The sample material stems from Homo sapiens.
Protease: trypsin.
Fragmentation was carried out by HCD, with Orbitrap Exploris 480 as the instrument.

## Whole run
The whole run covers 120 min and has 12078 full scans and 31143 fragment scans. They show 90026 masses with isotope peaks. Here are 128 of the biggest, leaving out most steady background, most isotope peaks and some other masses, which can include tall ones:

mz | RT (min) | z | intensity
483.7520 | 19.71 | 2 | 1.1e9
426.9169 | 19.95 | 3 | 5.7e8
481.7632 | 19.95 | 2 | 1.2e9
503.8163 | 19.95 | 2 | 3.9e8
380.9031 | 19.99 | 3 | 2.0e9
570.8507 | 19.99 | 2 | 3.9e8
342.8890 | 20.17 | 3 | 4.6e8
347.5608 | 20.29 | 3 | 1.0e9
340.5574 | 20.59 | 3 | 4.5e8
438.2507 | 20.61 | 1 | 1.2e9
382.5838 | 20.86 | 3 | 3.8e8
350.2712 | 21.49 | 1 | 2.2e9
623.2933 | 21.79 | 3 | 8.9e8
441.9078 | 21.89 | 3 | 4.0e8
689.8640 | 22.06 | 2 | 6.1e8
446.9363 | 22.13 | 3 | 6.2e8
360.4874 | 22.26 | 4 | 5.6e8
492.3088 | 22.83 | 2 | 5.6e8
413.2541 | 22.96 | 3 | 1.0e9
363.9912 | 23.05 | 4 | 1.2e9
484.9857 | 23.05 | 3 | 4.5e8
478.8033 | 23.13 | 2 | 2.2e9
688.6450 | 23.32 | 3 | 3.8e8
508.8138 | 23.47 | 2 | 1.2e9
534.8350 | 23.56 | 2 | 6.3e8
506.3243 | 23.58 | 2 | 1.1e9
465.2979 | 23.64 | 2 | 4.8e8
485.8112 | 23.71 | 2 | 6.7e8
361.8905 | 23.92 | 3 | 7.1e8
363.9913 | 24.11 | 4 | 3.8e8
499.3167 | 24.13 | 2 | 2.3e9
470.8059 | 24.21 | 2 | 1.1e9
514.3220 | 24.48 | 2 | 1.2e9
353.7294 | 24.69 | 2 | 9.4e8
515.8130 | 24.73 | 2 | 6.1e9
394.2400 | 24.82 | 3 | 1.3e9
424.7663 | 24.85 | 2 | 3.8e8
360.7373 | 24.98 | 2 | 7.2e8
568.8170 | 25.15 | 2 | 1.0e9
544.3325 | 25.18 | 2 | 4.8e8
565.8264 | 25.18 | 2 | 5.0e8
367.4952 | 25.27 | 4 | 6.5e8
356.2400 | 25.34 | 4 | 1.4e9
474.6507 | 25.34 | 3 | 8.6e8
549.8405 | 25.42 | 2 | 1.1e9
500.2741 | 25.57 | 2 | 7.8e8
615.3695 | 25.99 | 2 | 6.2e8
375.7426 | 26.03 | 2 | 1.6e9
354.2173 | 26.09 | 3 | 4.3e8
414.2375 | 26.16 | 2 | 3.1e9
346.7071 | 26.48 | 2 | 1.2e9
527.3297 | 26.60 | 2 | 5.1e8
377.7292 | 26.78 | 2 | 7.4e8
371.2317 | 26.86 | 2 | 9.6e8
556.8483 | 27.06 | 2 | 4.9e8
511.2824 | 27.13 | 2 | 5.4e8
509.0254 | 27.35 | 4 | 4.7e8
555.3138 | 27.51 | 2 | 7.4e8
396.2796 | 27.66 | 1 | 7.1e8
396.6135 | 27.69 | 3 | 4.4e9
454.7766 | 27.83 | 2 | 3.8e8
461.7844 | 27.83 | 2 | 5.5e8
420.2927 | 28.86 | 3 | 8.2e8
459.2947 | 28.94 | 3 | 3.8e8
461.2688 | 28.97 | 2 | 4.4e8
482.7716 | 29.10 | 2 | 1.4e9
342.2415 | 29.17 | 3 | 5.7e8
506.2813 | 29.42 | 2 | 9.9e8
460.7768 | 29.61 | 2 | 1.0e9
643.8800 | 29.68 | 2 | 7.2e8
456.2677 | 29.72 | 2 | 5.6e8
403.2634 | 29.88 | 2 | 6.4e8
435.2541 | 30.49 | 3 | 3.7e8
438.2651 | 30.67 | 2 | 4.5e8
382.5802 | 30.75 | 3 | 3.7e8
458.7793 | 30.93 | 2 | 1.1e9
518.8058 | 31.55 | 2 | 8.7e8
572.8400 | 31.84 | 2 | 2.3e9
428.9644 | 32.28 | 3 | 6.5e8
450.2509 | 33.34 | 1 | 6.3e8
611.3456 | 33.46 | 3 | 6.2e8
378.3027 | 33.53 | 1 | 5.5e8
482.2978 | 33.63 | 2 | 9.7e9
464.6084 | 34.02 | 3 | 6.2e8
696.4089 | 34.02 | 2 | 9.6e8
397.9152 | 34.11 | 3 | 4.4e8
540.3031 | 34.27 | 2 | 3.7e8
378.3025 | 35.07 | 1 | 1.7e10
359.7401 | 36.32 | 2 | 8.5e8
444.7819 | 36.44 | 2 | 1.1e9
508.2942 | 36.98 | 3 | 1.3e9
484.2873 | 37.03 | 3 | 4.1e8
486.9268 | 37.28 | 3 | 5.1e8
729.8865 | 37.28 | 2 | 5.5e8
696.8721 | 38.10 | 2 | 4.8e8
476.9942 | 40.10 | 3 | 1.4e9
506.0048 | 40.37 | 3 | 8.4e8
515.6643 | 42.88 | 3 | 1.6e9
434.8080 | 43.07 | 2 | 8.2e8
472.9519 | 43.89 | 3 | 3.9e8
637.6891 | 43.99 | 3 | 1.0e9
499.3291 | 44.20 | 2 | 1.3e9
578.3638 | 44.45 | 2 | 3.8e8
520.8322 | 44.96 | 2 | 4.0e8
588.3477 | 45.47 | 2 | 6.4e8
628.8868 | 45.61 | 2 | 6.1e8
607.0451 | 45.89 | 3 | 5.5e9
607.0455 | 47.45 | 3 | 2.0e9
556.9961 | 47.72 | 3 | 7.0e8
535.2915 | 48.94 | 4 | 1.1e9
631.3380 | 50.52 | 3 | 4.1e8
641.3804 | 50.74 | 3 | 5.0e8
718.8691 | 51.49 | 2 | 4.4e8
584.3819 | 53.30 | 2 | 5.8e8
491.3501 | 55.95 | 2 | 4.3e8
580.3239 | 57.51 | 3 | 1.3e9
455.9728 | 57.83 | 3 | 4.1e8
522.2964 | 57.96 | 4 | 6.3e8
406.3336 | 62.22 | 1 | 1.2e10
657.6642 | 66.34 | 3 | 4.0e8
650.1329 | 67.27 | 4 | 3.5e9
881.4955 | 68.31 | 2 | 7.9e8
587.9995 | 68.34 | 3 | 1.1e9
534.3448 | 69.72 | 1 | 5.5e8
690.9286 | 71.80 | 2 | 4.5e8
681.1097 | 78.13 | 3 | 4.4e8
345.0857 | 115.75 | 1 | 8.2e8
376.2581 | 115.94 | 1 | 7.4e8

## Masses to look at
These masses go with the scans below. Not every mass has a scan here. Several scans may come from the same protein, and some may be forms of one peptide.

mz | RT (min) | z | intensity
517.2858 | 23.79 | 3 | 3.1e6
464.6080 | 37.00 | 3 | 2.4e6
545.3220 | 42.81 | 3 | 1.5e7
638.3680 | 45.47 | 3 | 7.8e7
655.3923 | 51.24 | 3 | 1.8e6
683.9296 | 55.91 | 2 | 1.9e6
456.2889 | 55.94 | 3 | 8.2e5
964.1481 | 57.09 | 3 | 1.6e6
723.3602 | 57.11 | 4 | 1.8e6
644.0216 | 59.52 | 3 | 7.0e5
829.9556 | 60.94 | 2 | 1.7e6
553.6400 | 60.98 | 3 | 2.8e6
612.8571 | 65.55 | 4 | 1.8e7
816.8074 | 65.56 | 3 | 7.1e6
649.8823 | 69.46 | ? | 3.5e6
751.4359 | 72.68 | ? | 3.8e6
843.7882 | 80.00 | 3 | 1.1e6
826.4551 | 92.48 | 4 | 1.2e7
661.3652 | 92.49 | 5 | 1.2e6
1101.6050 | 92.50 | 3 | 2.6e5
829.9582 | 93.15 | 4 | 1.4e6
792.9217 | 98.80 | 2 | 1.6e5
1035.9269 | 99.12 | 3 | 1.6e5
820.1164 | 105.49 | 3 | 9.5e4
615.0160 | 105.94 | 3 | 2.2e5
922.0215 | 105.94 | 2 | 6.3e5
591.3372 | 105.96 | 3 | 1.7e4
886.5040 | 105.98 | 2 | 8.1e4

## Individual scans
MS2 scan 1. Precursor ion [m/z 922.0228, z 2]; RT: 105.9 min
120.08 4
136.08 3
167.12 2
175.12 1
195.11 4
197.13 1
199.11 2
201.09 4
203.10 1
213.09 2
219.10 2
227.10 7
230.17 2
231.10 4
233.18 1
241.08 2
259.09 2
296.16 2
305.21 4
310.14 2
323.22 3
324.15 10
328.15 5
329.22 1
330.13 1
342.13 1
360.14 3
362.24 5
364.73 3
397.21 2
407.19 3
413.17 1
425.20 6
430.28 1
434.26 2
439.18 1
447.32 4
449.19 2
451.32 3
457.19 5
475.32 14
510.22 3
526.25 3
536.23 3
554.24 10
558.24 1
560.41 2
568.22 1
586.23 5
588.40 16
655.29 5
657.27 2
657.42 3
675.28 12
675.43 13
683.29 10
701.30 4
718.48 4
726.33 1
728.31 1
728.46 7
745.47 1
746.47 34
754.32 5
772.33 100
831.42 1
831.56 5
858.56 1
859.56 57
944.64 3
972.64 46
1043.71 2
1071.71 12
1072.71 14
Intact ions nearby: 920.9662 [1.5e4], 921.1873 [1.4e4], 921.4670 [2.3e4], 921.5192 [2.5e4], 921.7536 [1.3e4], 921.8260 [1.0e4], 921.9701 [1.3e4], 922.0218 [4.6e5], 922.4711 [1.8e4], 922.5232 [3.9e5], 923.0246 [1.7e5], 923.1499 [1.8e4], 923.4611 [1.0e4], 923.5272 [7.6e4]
Interpretation: [TMTpro]-GIISALLVPPETEEA (high)
From: Apolipoprotein B-100 (APOB, P04114)
Peak assignments: 167.12: internal-PP-CO; 195.11: internal-PP; 197.13: internal-VP; 199.11: internal-PE-CO; 201.09: y(2)-H2O; 203.10: internal-ET-CO; 213.09: internal-ET-H2O; 219.10: y(2); 227.10: internal-PE; 231.10: internal-ET; 241.08: internal-EE-H2O; 259.09: internal-EE; 305.21: cleaved tag; 310.14: internal-PET-H2O; 324.15: internal-PPE; 328.15: internal-PET; 330.13: y(3)-H2O; 342.13: internal-ETE-H2O; 360.14: internal-ETE; 362.24: b(1); 425.20: internal-PPET; 447.32: a(2); 449.19: y(4); 457.19: internal-PETE; 475.32: b(2); 554.24: internal-PPETE; 560.41: a(3); 586.23: internal-PETEE; 588.40: b(3); 657.27: y(6)-H2O; 657.42: b(4)-H2O; 675.28: y(6); 675.43: b(4); 683.29: internal-PPETEE; 718.48: a(5); 728.46: b(5)-H2O; 746.47: b(5); 754.32: y(7)-H2O; 772.33: y(7); 831.56: a(6); 859.56: b(6); 944.64: a(7); 972.64: b(7); 1043.71: a(8); 1071.71: b(8); 1072.71: b(8) 13C

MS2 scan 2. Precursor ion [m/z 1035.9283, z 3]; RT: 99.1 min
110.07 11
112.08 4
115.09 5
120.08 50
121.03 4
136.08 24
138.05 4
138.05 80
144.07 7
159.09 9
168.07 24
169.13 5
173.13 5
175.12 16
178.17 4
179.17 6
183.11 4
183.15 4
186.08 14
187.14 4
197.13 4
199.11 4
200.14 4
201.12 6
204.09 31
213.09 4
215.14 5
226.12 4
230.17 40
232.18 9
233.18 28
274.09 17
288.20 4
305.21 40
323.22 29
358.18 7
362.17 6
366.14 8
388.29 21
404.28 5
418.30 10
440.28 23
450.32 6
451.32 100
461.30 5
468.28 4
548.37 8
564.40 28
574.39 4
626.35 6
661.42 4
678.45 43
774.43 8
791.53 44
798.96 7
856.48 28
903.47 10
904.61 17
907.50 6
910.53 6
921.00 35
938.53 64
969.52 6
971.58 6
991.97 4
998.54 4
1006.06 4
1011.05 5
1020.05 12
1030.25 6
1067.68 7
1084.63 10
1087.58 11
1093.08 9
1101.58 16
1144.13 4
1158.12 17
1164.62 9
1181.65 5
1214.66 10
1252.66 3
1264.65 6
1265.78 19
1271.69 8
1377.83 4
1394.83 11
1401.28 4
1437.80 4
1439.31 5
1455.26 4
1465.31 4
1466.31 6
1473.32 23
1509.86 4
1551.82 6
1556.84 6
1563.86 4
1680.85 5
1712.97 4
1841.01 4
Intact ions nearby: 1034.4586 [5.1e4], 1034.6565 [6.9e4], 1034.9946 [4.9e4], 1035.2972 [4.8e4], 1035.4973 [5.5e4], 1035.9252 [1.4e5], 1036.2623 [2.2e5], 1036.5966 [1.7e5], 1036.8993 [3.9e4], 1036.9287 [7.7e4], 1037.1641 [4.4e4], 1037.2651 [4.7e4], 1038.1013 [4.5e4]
Interpretation: [TMTpro]-Q[Ammonia-loss]VFLYPEK[TMTpro]DEPTYILNIK[TMTpro] (medium)
From: Apolipoprotein B-100 (APOB, P04114), if the peptide is right
Peak assignments: 120.08: F immonium; 136.08: Y immonium; 199.11: internal-PT; 305.21: cleaved tag; 362.17: internal-PTY; 451.32: y(1); 564.40: y(2); 661.42: y(3)-NH3; 678.45: y(3); 774.43: internal-PEK[TMTpro]D; 791.53: y(4); 798.96: b(8)^2+; 856.48: b(9)^2+; 903.47: internal-PEK[TMTpro]DE; 904.61: y(5); 910.53: a(5); 921.00: b(10)^2+; 938.53: b(5); 969.52: b(11)^2+; 971.58: y(11)^2+; 1011.05: b(12)-H2O^2+; 1020.05: b(12)^2+; 1030.25: precursor-NH3^3+; 1067.68: y(6); 1084.63: y(13)^2+; 1093.08: b(13)-NH3^2+; 1101.58: b(13)^2+; 1158.12: b(14)^2+; 1164.62: b(7); 1214.66: b(15)^2+; 1265.78: y(8); 1271.69: b(16)^2+; 1394.83: y(9); 1509.86: y(10); 1841.01: b(10)

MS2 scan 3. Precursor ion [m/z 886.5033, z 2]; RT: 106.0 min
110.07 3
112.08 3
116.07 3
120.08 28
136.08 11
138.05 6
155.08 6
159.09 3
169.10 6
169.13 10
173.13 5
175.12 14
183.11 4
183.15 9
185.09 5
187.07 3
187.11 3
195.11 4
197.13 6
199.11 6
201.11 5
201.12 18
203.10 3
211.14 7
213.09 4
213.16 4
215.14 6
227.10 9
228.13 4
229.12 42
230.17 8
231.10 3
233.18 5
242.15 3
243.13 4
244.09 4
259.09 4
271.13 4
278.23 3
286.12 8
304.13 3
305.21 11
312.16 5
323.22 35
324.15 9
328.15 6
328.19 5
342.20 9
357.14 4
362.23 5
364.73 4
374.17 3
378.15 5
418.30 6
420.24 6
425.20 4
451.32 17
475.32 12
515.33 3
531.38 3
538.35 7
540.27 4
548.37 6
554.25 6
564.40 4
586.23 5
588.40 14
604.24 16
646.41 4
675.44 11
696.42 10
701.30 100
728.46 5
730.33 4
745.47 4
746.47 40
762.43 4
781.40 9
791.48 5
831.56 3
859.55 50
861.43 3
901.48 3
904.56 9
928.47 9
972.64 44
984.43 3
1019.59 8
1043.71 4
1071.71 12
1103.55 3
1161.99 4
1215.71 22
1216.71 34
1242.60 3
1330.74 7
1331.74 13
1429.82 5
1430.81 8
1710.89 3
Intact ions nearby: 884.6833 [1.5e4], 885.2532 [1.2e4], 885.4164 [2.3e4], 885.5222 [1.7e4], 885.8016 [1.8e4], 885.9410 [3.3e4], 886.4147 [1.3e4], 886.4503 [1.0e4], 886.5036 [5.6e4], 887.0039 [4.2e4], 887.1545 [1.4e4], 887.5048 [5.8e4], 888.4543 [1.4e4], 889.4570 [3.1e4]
Against scan 1, the neutral mass is about 71.04 Da lighter. The two peak together, so the shorter may have broken off the longer in the ion source. The peaks in common include that scan's b(1), b(2), b(3), b(4), b(5), b(6), b(7) and b(8). Moved by the same mass: scan 1's y(4) to 378.15 (y(3) here), y(6) to 604.24 (y(5) here), y(7) to 701.30 (y(6) here).
Interpretation: [TMTpro]-GIISALLVPPETEE (high)
From: Apolipoprotein B-100 (APOB, P04114)
Peak assignments: 259.09: y(2)-H2O; 305.21: cleaved tag; 324.15: internal-PPE; 328.15: internal-PET; 362.23: b(1); 378.15: y(3); 425.20: internal-PPET; 475.32: b(2); 554.25: internal-PPETE; 586.23: y(5)-H2O; 588.40: b(3); 604.24: y(5); 675.44: b(4); 701.30: y(6); 728.46: b(5)-H2O; 746.47: b(5); 831.56: a(6); 859.55: b(6); 972.64: b(7); 1071.71: b(8)

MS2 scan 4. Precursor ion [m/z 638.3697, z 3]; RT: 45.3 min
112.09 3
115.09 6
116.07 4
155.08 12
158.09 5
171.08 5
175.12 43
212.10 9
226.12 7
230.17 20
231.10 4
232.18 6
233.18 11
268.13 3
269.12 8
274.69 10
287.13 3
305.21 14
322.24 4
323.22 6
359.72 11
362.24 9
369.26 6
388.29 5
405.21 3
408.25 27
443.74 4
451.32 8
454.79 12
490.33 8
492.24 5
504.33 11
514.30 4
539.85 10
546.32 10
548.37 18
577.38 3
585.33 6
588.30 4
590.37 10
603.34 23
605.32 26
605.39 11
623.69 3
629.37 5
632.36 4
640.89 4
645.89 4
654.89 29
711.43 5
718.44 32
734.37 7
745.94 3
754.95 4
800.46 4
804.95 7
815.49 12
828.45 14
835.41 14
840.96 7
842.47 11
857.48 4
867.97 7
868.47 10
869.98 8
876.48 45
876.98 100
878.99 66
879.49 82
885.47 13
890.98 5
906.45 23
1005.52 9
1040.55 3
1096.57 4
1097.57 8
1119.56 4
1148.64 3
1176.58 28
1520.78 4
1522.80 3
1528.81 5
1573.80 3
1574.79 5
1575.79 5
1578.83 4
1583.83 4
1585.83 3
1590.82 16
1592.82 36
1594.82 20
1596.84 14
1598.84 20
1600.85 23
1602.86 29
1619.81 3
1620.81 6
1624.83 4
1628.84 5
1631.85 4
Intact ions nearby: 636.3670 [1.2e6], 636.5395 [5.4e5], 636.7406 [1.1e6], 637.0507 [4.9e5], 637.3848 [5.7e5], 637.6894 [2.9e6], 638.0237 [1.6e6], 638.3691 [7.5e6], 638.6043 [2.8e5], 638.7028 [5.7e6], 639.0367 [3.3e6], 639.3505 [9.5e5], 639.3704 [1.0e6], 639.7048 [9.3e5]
Interpretation: [TMTpro]-K[TMTpro]GNVATEISTER (high)
From: Apolipoprotein B-100 (APOB, P04114)
Peak assignments: 112.09: R-NH3 immonium; 158.09: y(1)-NH3; 175.12: y(1); 287.13: y(2)-NH3; 305.21: cleaved tag; 369.26: b(1)^2+; 405.21: y(3); 454.79: b(3)^2+; 492.24: y(4); 504.33: b(4)^2+; 539.85: b(5)^2+; 588.30: y(5)-NH3; 590.37: b(6)^2+; 605.32: y(5); 632.36: precursor-H2O^3+; 645.89: b(7)-H2O^2+; 654.89: b(7)^2+; 711.43: b(8)^2+; 734.37: y(6); 745.94: b(9)-H2O^2+; 754.95: b(9)^2+; 835.41: y(7); 906.45: y(8); 1005.52: y(9); 1119.56: y(10); 1176.58: y(11)

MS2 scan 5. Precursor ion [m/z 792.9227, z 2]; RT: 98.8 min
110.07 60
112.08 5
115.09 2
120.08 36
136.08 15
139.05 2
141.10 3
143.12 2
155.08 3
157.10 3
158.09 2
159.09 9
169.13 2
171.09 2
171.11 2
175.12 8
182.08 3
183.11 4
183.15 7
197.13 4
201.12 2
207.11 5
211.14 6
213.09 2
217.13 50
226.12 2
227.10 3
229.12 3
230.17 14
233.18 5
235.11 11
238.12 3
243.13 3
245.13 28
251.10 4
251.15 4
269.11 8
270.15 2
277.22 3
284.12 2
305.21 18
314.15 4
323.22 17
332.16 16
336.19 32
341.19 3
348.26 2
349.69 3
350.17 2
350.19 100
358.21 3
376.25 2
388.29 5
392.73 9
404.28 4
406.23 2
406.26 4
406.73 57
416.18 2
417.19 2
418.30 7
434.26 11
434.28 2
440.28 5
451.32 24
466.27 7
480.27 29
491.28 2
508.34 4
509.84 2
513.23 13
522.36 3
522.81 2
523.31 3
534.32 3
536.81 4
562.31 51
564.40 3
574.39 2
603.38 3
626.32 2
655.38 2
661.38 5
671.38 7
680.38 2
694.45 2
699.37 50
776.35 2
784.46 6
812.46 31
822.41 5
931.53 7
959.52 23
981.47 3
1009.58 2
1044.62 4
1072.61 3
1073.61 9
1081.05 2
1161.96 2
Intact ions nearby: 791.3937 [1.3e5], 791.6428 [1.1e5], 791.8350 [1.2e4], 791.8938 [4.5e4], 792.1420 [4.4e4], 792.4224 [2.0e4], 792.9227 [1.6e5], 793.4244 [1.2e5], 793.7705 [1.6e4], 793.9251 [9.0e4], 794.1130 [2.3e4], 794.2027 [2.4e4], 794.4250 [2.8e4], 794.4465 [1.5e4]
Interpretation: [TMTpro]-EQHLFLPFSY (high)
From: Apolipoprotein B-100 (APOB, P04114)
Peak assignments: 110.07: H immonium; 120.08: F immonium; 136.08: Y immonium; 182.08: y(1); 251.10: y(2)-H2O; 269.11: y(2); 305.21: cleaved tag; 314.15: internal-PFS-H2O; 332.16: internal-PFS; 358.21: internal-FLP; 406.26: a(1); 416.18: y(3); 434.26: b(1); 480.27: b(5)^2+; 513.23: y(4); 534.32: a(2); 536.81: b(6)^2+; 562.31: b(2); 626.32: y(5); 671.38: a(3); 699.37: b(3); 784.46: a(4); 812.46: b(4); 931.53: a(5); 959.52: b(5); 1044.62: a(6); 1072.61: b(6)

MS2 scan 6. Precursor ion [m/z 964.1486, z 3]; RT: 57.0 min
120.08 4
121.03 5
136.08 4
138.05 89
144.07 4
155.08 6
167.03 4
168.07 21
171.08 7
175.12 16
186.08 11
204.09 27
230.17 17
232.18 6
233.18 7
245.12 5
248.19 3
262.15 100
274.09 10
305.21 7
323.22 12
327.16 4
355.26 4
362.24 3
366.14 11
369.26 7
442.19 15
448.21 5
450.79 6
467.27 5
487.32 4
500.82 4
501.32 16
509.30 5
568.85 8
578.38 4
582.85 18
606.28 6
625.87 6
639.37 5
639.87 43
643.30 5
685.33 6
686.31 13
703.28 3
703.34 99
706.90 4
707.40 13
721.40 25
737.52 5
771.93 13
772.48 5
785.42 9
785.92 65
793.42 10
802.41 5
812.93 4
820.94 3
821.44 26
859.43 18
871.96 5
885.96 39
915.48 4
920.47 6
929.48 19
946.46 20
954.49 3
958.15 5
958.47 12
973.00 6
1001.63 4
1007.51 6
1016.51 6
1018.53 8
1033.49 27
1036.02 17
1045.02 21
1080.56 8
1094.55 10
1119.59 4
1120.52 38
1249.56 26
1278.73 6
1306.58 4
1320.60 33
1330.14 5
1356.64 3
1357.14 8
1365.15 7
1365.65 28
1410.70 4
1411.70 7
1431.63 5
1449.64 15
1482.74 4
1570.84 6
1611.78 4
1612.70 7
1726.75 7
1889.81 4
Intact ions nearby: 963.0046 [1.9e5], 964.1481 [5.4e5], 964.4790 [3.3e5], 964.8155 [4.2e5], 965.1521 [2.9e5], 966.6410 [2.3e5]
Interpretation: [TMTpro]-K[TMTpro]YTYNYEAESSSGVPGTADSR (high)
From: Apolipoprotein B-100 (APOB, P04114)
Peak assignments: 136.08: Y immonium; 155.08: internal-PG; 175.12: y(1); 245.12: y(2)-NH3; 262.15: y(2); 305.21: cleaved tag; 327.16: internal-PGTA; 369.26: b(1)^2+; 442.19: internal-PGTAD; 448.21: y(4); 450.79: b(2)^2+; 501.32: b(3)^2+; 582.85: b(4)^2+; 606.28: y(6); 639.87: b(5)^2+; 685.33: y(7)-H2O; 686.31: y(7)-NH3; 703.34: y(7); 721.40: b(6)^2+; 737.52: b(1); 785.92: b(7)^2+; 802.41: y(8); 812.93: b(8)-NH3^2+; 821.44: b(8)^2+; 859.43: y(9); 885.96: b(9)^2+; 920.47: b(10)-H2O^2+; 929.48: b(10)^2+; 946.46: y(10); 958.15: precursor-H2O^3+; 958.47: precursor-NH3^3+; 973.00: b(11)^2+; 1001.63: b(3); 1007.51: b(12)-H2O^2+; 1016.51: b(12)^2+; 1033.49: y(11); 1036.02: b(13)-H2O^2+; 1045.02: b(13)^2+; 1094.55: b(14)^2+; 1120.52: y(12); 1249.56: y(13); 1278.73: b(5); 1320.60: y(14); 1431.63: y(15)-H2O; 1449.64: y(15); 1570.84: b(7); 1612.70: y(16); 1726.75: y(17); 1889.81: y(18)

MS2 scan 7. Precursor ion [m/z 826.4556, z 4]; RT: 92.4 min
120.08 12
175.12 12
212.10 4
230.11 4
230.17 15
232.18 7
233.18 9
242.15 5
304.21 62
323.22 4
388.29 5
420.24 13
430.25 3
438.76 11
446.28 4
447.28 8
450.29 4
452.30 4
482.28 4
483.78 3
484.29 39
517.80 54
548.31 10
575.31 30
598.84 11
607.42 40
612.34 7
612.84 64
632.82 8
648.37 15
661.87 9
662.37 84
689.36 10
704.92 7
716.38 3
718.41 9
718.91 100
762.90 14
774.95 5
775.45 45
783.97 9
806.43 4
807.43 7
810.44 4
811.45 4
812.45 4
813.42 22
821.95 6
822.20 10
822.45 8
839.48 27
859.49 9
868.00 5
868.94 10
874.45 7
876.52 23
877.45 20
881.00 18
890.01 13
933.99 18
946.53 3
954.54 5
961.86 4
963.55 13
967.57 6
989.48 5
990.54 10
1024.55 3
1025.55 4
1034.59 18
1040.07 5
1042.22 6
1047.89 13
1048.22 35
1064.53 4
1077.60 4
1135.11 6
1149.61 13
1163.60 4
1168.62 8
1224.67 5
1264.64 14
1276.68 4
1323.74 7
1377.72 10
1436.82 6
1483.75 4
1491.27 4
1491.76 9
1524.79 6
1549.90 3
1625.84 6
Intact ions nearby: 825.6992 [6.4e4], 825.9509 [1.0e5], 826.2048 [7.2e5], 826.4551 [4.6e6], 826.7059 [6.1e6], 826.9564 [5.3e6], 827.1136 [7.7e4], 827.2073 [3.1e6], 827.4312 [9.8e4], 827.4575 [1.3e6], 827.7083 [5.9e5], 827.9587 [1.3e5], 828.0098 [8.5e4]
Interpretation: [TMTpro]-DK[TMTpro]DQEVLLQTFLDDASPGDK[TMTpro]R (high)
From: Apolipoprotein B-100 (APOB, P04114)
Peak assignments: 120.08: F immonium; 175.12: y(1); 212.10: internal-QT-H2O; 230.11: internal-QT; 242.15: internal-LQ; 304.21: y(2)^2+; 420.24: b(1); 430.25: y(5)-NH3^2+; 438.76: y(5)^2+; 482.28: y(6)^2+; 484.29: b(3)^2+; 517.80: y(7)^2+; 548.31: b(4)^2+; 575.31: y(8)^2+; 607.42: y(2); 612.84: b(5)^2+; 632.82: y(9)^2+; 662.37: b(6)^2+; 689.36: y(10)^2+; 718.91: b(7)^2+; 762.90: y(11)^2+; 775.45: b(8)^2+; 813.42: y(12)^2+; 821.95: precursor-H2O^4+; 822.20: precursor-NH3^4+; 822.45: precursor-NH3^4+ 13C; 839.48: b(9)^2+; 859.49: y(5)-NH3; 868.94: y(13)-NH3^2+; 876.52: y(5); 877.45: y(13)^2+; 881.00: b(10)-H2O^2+; 890.01: b(10)^2+; 933.99: y(14)^2+; 946.53: y(6)-NH3; 954.54: b(11)-H2O^2+; 961.86: y(20)^3+; 963.55: y(6); 967.57: b(3); 990.54: y(15)^2+; 1034.59: y(7); 1040.07: y(16)^2+; 1077.60: b(13)^2+; 1135.11: b(14)^2+; 1149.61: y(8); 1168.62: y(18)^2+; 1224.67: b(5); 1264.64: y(9); 1323.74: b(6); 1377.72: y(10); 1436.82: b(7); 1524.79: y(11); 1549.90: b(8); 1625.84: y(12)

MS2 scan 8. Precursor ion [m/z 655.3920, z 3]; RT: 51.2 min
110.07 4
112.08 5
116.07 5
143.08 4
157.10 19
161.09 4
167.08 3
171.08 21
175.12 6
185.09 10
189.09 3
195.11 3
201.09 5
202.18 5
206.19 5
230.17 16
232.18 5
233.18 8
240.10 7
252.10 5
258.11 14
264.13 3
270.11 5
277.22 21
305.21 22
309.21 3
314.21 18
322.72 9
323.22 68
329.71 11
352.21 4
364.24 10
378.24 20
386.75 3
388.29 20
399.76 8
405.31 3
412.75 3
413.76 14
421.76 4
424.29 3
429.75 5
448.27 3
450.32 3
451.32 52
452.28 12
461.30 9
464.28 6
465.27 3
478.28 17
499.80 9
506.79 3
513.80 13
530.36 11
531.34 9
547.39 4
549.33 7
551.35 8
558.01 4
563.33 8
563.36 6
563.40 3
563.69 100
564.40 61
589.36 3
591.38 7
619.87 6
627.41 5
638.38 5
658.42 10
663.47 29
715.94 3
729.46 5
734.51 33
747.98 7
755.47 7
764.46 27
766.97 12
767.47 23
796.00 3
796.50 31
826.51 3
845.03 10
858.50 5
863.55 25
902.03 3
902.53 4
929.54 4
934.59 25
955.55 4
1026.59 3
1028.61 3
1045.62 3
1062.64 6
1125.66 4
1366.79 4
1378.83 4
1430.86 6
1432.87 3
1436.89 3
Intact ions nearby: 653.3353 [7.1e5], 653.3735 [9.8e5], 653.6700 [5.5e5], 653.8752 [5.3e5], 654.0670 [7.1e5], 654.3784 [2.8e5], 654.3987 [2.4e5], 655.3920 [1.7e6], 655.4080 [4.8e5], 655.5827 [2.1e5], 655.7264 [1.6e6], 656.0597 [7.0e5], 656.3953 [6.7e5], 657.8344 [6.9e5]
Interpretation: STSPPK[TMTpro]QAEAVLK[TMTpro] (high)
From: Apolipoprotein B-100 (APOB, P04114)
Peak assignments: 161.09: a(2); 171.08: b(2)-H2O; 189.09: b(2); 258.11: b(3)-H2O; 305.21: cleaved tag; 451.32: y(1); 506.79: b(7)-H2O^2+; 563.69: y(10)^3+; 564.40: y(2); 627.41: internal-PPK[TMTpro]; 658.42: internal-PK[TMTpro]Q; 663.47: y(3); 729.46: internal-PK[TMTpro]QA; 734.51: y(4); 747.98: y(8)^2+; 755.47: internal-PPK[TMTpro]Q; 796.50: y(9)^2+; 826.51: internal-PPK[TMTpro]QA; 845.03: y(10)^2+; 858.50: internal-PK[TMTpro]QAE; 863.55: y(5); 902.53: b(6); 929.54: internal-PK[TMTpro]QAEA; 934.59: y(6); 955.55: internal-PPK[TMTpro]QAE; 1045.62: y(7)-NH3; 1062.64: y(7)

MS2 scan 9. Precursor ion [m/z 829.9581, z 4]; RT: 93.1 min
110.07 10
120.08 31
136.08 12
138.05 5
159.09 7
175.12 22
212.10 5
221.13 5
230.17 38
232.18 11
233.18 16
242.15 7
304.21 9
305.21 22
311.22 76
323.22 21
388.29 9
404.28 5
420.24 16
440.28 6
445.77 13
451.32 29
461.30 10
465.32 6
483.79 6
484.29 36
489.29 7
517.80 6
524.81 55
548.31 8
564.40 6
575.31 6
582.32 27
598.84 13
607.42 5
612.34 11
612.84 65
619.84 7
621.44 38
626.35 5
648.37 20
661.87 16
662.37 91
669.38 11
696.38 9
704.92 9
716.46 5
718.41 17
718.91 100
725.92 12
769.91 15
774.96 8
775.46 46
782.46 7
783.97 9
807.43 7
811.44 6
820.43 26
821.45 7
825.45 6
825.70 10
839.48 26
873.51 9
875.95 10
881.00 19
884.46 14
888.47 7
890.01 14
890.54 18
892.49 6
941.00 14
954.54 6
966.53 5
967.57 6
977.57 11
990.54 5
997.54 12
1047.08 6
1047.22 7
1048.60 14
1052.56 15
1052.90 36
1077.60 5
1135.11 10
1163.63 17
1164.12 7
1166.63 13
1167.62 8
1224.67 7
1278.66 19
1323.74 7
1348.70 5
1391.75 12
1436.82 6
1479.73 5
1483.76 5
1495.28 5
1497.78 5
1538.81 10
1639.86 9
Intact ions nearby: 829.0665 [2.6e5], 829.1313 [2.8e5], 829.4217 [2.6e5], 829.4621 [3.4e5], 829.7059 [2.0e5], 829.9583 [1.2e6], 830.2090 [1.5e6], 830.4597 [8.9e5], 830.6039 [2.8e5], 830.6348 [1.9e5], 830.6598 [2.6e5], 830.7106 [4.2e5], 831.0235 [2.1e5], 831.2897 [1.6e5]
Interpretation: none found

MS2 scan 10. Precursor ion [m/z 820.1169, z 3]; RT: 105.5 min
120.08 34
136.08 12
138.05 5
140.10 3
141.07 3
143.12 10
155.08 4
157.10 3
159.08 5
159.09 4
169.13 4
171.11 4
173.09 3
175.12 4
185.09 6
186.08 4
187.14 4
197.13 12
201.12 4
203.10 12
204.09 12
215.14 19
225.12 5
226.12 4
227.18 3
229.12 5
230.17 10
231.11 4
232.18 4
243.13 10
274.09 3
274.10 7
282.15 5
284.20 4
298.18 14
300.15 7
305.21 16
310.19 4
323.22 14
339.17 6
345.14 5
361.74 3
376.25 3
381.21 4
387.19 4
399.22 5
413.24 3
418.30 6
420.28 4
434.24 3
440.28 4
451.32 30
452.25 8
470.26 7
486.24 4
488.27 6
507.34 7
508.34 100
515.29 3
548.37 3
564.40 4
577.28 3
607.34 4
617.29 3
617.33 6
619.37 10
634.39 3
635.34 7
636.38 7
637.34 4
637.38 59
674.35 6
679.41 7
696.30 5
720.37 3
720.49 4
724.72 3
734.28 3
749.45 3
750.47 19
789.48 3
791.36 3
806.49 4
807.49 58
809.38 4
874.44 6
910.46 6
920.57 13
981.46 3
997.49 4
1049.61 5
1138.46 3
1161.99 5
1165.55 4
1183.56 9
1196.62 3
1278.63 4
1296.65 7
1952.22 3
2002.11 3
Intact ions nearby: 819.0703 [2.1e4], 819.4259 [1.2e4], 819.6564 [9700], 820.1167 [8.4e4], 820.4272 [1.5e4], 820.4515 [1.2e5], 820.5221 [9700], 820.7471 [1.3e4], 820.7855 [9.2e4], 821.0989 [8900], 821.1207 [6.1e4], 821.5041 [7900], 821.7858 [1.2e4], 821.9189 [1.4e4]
Interpretation: TTLTAFGFASADLIEIGLEGK[TMTpro] (high)
From: Apolipoprotein B-100 (APOB, P04114)
Peak assignments: 120.08: F immonium; 141.07: internal-AS-H2O; 143.12: internal-IG-CO; 155.08: internal-TA-H2O; 159.08: internal-AS; 171.11: internal-IG; 173.09: internal-TA; 185.09: b(2)-H2O; 187.14: internal-TL-CO; 197.13: internal-TL-H2O; 201.12: internal-DL-CO; 203.10: b(2); 215.14: internal-TL; 225.12: internal-IE-H2O; 227.18: internal-LI; 229.12: internal-DL; 243.13: internal-IE; 274.10: internal-SAD; 284.20: internal-IGL; 298.18: b(3)-H2O; 300.15: internal-ADL; 305.21: cleaved tag; 310.19: y(3)-H2O^2+; 345.14: internal-ASAD; 387.19: internal-SADL; 399.22: b(4)-H2O; 413.24: internal-ADLI; 451.32: y(1); 470.26: b(5)-H2O; 488.27: b(5); 508.34: y(2); 607.34: a(6); 617.33: b(6)-H2O; 619.37: y(3)-H2O; 635.34: b(6); 637.38: y(3); 674.35: b(7)-H2O; 750.47: y(4); 789.48: y(5)-H2O; 807.49: y(5); 910.46: b(9); 920.57: y(6); 997.49: b(10); 1049.61: y(7); 1165.55: b(12)-H2O; 1183.56: b(12); 1278.63: b(13)-H2O; 1296.65: b(13)

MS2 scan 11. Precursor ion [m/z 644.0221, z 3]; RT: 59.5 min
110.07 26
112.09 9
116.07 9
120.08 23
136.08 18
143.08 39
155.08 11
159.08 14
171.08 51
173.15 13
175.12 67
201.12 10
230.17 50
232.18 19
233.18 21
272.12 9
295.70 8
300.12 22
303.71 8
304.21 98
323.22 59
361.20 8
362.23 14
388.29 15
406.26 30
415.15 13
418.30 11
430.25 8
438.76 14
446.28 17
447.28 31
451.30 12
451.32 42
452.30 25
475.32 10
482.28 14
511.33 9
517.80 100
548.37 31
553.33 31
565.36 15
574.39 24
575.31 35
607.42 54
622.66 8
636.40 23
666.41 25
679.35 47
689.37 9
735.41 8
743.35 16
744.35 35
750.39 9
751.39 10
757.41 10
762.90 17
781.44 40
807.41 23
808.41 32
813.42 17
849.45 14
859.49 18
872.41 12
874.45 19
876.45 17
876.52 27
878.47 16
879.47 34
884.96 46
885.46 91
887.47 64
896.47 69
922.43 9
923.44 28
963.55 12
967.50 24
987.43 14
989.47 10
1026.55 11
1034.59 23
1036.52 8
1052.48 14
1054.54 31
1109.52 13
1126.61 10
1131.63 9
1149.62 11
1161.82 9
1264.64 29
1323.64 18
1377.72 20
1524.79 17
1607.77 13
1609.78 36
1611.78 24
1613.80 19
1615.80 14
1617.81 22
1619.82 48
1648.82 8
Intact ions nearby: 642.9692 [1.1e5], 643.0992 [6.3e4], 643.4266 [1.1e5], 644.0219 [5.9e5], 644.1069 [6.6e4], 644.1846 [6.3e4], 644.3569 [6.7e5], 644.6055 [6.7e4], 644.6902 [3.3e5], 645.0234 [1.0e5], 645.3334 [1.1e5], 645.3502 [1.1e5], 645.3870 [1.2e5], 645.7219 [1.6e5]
Relative to scan 7, this peptide measures about 1372.75 Da lighter. The peaks in common include that scan's y(7)^2+, y(8), y(8)^2+, y(9), y(10), y(10)^2+, y(11) and y(11)^2+.
Interpretation: [TMTpro]-TFLDDASPGDK[TMTpro]R (high)
From: Apolipoprotein B-100 (APOB, P04114)
Peak assignments: 112.09: R-NH3 immonium; 120.08: F immonium; 175.12: y(1); 295.70: y(2)-NH3^2+; 304.21: y(2)^2+; 406.26: b(1); 430.25: y(5)-NH3^2+; 438.76: y(5)^2+; 482.28: y(6)^2+; 517.80: y(7)^2+; 553.33: b(2); 575.31: y(8)^2+; 607.42: y(2); 666.41: b(3); 689.37: y(10)^2+; 762.90: y(11)^2+; 781.44: b(4); 859.49: y(5)-NH3; 876.52: y(5); 878.47: b(11)^2+; 896.47: b(5); 963.55: y(6); 967.50: b(6); 1026.55: a(7); 1034.59: y(7); 1036.52: b(7)-H2O; 1054.54: b(7); 1149.62: y(8); 1264.64: y(9); 1323.64: b(10); 1377.72: y(10); 1524.79: y(11)

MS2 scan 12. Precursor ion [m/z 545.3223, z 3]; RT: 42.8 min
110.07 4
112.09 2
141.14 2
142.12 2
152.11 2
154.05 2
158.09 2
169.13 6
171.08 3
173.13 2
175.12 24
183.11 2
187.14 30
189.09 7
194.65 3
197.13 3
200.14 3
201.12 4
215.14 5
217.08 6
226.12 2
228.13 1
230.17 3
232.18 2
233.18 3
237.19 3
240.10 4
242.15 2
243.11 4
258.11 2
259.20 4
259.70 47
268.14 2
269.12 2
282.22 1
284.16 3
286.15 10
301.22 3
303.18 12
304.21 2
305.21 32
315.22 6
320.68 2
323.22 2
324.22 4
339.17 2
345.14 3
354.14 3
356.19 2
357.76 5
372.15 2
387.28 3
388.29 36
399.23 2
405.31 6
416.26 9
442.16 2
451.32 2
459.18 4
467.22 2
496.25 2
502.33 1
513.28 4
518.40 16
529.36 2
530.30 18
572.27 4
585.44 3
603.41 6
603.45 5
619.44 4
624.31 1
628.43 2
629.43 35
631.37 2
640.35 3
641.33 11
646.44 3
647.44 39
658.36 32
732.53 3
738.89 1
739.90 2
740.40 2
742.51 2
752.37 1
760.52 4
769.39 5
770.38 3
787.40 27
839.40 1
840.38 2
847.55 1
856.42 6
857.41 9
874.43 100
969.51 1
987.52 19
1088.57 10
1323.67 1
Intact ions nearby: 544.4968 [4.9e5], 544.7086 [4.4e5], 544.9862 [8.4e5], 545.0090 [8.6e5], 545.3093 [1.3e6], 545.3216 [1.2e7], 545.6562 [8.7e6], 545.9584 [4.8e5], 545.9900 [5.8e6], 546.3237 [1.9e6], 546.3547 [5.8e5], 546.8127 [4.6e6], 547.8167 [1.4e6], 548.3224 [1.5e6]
Interpretation: K[TMTpro]LTISEQNIQR (medium); alternatively [TMTpro]-KLTISEQNIQR (very low)
Localization is not certain.
From: Apolipoprotein B-100 (APOB, P04114)
Peak assignments, assuming the first: 112.09: R-NH3 immonium; 158.09: y(1)-NH3; 173.13: internal-IS-CO; 175.12: y(1); 183.11: internal-IS-H2O; 187.14: internal-LT-CO; 189.09: internal-SE-CO; 197.13: internal-LT-H2O; 200.14: internal-NI-CO; 201.12: internal-IS; 215.14: internal-LT; 217.08: internal-SE; 228.13: internal-NI; 240.10: internal-EQ-H2O; 242.15: internal-IQ; 243.11: internal-QN; 258.11: internal-EQ; 286.15: y(2)-NH3; 303.18: y(2); 305.21: cleaved tag; 315.22: b(3)-H2O^2+; 324.22: b(3)^2+; 345.14: internal-SEQ; 354.14: internal-EQN-H2O; 356.19: internal-QNI; 372.15: internal-EQN; 399.23: y(3)-NH3; 405.31: a(1); 416.26: y(3); 459.18: internal-SEQN; 513.28: y(4)-NH3; 518.40: a(2); 529.36: b(2)-NH3; 530.30: y(4); 619.44: a(3); 629.43: b(3)-H2O; 641.33: y(5)-NH3; 647.44: b(3); 658.36: y(5); 732.53: a(4); 742.51: b(4)-H2O; 760.52: b(4); 769.39: y(6)-H2O; 770.38: y(6)-NH3; 787.40: y(6); 847.55: b(5); 856.42: y(7)-H2O; 857.41: y(7)-NH3; 874.43: y(7); 969.51: y(8)-H2O; 987.52: y(8); 1088.57: y(9)

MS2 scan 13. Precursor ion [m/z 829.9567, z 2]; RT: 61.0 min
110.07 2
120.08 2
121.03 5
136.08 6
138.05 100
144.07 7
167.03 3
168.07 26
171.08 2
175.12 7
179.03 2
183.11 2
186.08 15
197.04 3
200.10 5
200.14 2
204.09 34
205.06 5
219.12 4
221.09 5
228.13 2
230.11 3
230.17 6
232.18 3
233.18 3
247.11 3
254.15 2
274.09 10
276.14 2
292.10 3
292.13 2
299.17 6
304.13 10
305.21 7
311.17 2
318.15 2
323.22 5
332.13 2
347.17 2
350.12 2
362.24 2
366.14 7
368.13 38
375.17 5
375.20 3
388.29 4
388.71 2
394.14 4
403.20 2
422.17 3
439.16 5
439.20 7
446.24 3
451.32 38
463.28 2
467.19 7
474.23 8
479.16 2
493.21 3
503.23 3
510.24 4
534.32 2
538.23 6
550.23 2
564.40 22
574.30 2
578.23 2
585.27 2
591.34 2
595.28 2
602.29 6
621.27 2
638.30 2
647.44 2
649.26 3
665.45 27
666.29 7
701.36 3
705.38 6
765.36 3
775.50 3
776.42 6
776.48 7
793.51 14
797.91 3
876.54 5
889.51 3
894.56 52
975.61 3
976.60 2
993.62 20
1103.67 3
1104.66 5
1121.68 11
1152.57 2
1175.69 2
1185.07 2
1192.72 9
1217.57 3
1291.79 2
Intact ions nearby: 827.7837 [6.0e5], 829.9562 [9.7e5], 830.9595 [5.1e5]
Interpretation: YGM[Oxidation]VAQVTQTLK[TMTpro] (high)
From: Apolipoprotein B-100 (APOB, P04114)
Peak assignments: 136.08: Y immonium; 200.10: internal-AQ; 200.14: internal-QV-CO; 205.06: internal-GM[Oxidation]; 219.12: internal-M[Oxidation]V-CO; 221.09: b(2); 228.13: internal-QV; 230.11: internal-TQ; 247.11: internal-M[Oxidation]V; 299.17: internal-VAQ; 304.13: b(3)-CH4SO; 305.21: cleaved tag; 318.15: internal-M[Oxidation]VA; 350.12: b(3)-H2O; 368.13: b(3); 375.17: internal-GM[Oxidation]VA; 403.20: b(4)-CH4SO; 439.20: a(4); 451.32: y(1); 467.19: b(4); 474.23: b(5)-CH4SO; 510.24: a(5); 538.23: b(5); 564.40: y(2); 602.29: b(6)-CH4SO; 638.30: a(6); 647.44: y(3)-H2O; 649.26: b(6)-NH3; 665.45: y(3); 666.29: b(6); 701.36: b(7)-CH4SO; 765.36: b(7); 775.50: y(4)-H2O; 776.48: y(4)-NH3; 793.51: y(4); 876.54: y(5)-H2O; 894.56: y(5); 975.61: y(6)-H2O; 976.60: y(6)-NH3; 993.62: y(6); 1103.67: y(7)-H2O; 1104.66: y(7)-NH3; 1121.68: y(7); 1175.69: y(8)-NH3; 1192.72: y(8); 1291.79: y(9)

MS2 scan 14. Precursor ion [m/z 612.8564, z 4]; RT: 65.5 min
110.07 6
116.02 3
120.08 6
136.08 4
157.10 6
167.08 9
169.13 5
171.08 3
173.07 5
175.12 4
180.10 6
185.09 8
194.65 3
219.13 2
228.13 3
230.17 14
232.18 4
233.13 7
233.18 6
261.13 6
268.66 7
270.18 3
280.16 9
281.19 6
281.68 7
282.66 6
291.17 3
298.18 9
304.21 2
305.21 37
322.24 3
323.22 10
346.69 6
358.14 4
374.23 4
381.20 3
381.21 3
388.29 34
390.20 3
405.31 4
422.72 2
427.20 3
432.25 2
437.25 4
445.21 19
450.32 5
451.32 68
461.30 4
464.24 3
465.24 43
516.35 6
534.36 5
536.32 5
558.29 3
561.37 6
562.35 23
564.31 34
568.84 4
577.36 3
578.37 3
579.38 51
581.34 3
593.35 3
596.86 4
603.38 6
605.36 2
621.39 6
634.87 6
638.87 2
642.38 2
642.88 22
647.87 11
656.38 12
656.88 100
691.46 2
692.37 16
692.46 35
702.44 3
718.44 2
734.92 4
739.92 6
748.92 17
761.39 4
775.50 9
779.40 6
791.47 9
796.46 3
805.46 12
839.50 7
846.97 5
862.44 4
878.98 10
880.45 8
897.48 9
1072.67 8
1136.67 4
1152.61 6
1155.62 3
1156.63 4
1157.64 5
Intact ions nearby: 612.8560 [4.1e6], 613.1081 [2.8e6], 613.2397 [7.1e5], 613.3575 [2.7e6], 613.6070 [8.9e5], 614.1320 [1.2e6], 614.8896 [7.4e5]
Interpretation: [TMTpro]-C[Carbamidomethyl]VQSTK[TMTpro]PSLM[Oxidation]IQK[TMTpro] (high)
From: Apolipoprotein B-100 (APOB, P04114)
Peak assignments: 157.10: internal-PS-CO; 167.08: internal-PS-H2O; 185.09: internal-PS; 228.13: internal-VQ; 233.13: internal-LM[Oxidation]-CO; 261.13: internal-LM[Oxidation]; 280.16: internal-PSL-H2O; 281.68: y(2)-NH3^2+; 298.18: internal-PSL; 305.21: cleaved tag; 437.25: a(1); 445.21: internal-PSLM[Oxidation]; 451.32: y(1); 465.24: b(1); 516.35: internal-TK[TMTpro]-H2O; 534.36: internal-TK[TMTpro]; 536.32: a(2); 558.29: internal-PSLM[Oxidation]I; 561.37: y(2)-H2O; 562.35: y(2)-NH3; 564.31: b(2); 568.84: y(7)^2+; 579.38: y(2); 596.86: precursor-CH4SO^4+; 603.38: internal-STK[TMTpro]-H2O; 621.39: internal-STK[TMTpro]; 647.87: b(6)-H2O^2+; 656.88: b(6)^2+; 692.37: b(3); 692.46: y(3); 718.44: internal-STK[TMTpro]P; 739.92: b(8)-H2O^2+; 748.92: b(8)^2+; 761.39: b(4)-H2O; 775.50: y(4)-CH4SO; 779.40: b(4); 796.46: b(9)-H2O^2+; 805.46: b(9)^2+; 839.50: y(4); 862.44: b(5)-H2O; 878.98: b(10)^2+; 880.45: b(5); 1072.67: y(7)-CH4SO; 1136.67: y(7)

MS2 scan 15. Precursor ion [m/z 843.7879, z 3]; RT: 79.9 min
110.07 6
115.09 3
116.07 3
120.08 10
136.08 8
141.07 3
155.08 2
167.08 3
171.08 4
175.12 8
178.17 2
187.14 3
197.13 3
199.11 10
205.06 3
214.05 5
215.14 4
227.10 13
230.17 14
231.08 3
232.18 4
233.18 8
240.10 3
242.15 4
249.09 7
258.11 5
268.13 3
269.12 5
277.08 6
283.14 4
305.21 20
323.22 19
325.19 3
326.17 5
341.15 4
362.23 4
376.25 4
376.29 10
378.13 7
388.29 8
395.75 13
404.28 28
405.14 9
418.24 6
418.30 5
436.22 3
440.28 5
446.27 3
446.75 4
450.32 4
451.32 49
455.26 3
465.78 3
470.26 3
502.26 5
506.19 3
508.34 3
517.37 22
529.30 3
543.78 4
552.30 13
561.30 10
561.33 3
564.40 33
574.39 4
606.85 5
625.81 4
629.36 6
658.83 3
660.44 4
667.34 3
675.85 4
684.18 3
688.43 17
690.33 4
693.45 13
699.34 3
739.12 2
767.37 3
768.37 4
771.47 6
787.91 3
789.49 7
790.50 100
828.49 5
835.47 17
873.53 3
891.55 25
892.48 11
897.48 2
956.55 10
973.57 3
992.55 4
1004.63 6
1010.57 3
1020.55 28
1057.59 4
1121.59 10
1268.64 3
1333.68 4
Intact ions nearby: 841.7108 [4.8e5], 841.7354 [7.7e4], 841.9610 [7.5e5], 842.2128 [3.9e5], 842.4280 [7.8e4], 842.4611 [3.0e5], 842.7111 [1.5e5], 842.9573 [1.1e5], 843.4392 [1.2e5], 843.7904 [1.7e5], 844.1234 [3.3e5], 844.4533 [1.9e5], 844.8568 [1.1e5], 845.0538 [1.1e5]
Interpretation: [TMTpro]-VIGNM[Oxidation]GQTM[Oxidation]EQLTPELK[TMTpro] (high)
From: Apolipoprotein B-100 (APOB, P04114)
Peak assignments: 187.14: internal-LT-CO; 197.13: internal-LT-H2O; 199.11: internal-TP; 205.06: internal-M[Oxidation]G; 215.14: internal-LT; 227.10: internal-PE; 231.08: internal-TM[Oxidation]-H2O; 240.10: internal-EQ-H2O; 242.15: internal-QL; 249.09: internal-TM[Oxidation]; 258.11: internal-EQ; 277.08: internal-M[Oxidation]E; 305.21: cleaved tag; 376.29: a(1); 378.13: internal-TM[Oxidation]E; 395.75: y(4)^2+; 404.28: b(1); 405.14: internal-M[Oxidation]EQ; 446.27: y(5)^2+; 451.32: y(1); 506.19: internal-QTM[Oxidation]E; 517.37: b(2); 564.40: y(2); 574.39: b(3); 660.44: a(4); 688.43: b(4); 693.45: y(3); 771.47: b(5)-CH4SO; 790.50: y(4); 828.49: b(6)-CH4SO; 835.47: b(5); 873.53: y(5)-H2O; 891.55: y(5); 892.48: b(6); 956.55: b(7)-CH4SO; 992.55: a(7); 1004.63: y(6); 1020.55: b(7); 1057.59: b(8)-CH4SO; 1121.59: b(8); 1268.64: b(9); 1333.68: b(10)-CH4SO

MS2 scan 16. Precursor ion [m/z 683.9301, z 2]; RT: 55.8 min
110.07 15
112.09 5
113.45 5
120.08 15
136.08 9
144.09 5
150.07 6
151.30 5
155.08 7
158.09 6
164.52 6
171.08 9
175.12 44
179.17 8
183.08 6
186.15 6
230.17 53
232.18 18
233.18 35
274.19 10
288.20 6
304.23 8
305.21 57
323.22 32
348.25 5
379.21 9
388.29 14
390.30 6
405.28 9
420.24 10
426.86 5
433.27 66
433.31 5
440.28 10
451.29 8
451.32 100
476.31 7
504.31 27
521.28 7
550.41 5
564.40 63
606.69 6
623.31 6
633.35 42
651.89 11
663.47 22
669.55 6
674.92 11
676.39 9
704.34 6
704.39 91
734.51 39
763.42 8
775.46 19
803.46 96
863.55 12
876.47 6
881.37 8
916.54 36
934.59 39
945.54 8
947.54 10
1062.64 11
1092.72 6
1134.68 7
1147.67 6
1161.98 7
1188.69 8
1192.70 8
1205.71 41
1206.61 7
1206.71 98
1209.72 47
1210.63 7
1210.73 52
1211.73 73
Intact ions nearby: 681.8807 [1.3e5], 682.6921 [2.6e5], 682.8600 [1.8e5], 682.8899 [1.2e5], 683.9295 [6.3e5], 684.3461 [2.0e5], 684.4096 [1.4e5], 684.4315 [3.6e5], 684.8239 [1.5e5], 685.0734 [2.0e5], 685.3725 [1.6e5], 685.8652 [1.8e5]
Compared with scan 8, the neutral mass is about 597.31 Da lighter. Shared peaks include that scan's y(1), y(2), y(3), y(4), y(5) and y(6).
Interpretation: [TMTpro]-QAEAVLK[TMTpro] (high)
From: Apolipoprotein B-100 (APOB, P04114)
Peak assignments: 305.21: cleaved tag; 405.28: a(1); 433.27: b(1); 433.31: y(1)-H2O; 451.32: y(1); 476.31: a(2); 504.31: b(2); 564.40: y(2); 633.35: b(3); 663.47: y(3); 674.92: precursor-H2O^2+; 704.39: b(4); 734.51: y(4); 775.46: a(5); 803.46: b(5); 863.55: y(5); 916.54: b(6); 934.59: y(6)

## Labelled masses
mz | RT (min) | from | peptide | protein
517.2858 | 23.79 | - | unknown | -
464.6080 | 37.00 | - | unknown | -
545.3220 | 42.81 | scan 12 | K[TMTpro]LTISEQNIQR (site uncertain) | APOB
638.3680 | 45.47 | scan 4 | [TMTpro]-K[TMTpro]GNVATEISTER | APOB
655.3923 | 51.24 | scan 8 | STSPPK[TMTpro]QAEAVLK[TMTpro] | APOB
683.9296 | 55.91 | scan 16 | [TMTpro]-QAEAVLK[TMTpro] | APOB
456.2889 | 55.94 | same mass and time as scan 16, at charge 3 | [TMTpro]-QAEAVLK[TMTpro] | APOB
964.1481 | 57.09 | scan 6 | [TMTpro]-K[TMTpro]YTYNYEAESSSGVPGTADSR | APOB
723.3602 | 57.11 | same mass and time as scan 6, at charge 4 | [TMTpro]-K[TMTpro]YTYNYEAESSSGVPGTADSR | APOB
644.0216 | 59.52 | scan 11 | [TMTpro]-TFLDDASPGDK[TMTpro]R | APOB
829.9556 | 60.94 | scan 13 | YGM[Oxidation]VAQVTQTLK[TMTpro] | APOB
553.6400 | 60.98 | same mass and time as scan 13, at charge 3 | YGM[Oxidation]VAQVTQTLK[TMTpro] | APOB
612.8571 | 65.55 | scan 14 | [TMTpro]-C[Carbamidomethyl]VQSTK[TMTpro]PSLM[Oxidation]IQK[TMTpro] | APOB
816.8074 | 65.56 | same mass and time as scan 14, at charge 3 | [TMTpro]-C[Carbamidomethyl]VQSTK[TMTpro]PSLM[Oxidation]IQK[TMTpro] | APOB
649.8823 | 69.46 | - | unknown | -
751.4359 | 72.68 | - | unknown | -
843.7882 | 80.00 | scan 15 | [TMTpro]-VIGNM[Oxidation]GQTM[Oxidation]EQLTPELK[TMTpro] | APOB
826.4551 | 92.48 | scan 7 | [TMTpro]-DK[TMTpro]DQEVLLQTFLDDASPGDK[TMTpro]R | APOB
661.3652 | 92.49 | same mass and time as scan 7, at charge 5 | [TMTpro]-DK[TMTpro]DQEVLLQTFLDDASPGDK[TMTpro]R | APOB
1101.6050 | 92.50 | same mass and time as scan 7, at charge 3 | [TMTpro]-DK[TMTpro]DQEVLLQTFLDDASPGDK[TMTpro]R | APOB
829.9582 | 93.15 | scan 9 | unknown | -
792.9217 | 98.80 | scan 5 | [TMTpro]-EQHLFLPFSY | APOB
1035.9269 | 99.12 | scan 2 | [TMTpro]-Q[Ammonia-loss]VFLYPEK[TMTpro]DEPTYILNIK[TMTpro] (uncertain) | APOB, if the peptide is right
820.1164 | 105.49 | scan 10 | TTLTAFGFASADLIEIGLEGK[TMTpro] | APOB
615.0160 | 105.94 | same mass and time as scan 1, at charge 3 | [TMTpro]-GIISALLVPPETEEA | APOB
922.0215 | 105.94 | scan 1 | [TMTpro]-GIISALLVPPETEEA | APOB
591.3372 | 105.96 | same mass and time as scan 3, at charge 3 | [TMTpro]-GIISALLVPPETEE | APOB
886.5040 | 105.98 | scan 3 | [TMTpro]-GIISALLVPPETEE | APOB

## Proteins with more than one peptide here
- Scans 1, 3, 4, 5, 6, 7, 8, 10, 11, 12, 13, 14, 15 and 16: 14 peptides of Apolipoprotein B-100 (APOB, P04114). These scans cover residues 51-71, 159-173, 196-207, 263-272, 276-287, 315-327, 334-344, 491-507, 513-525, 538-558 and 675-695 of its 4563 residues. Scan 2 may belong here too.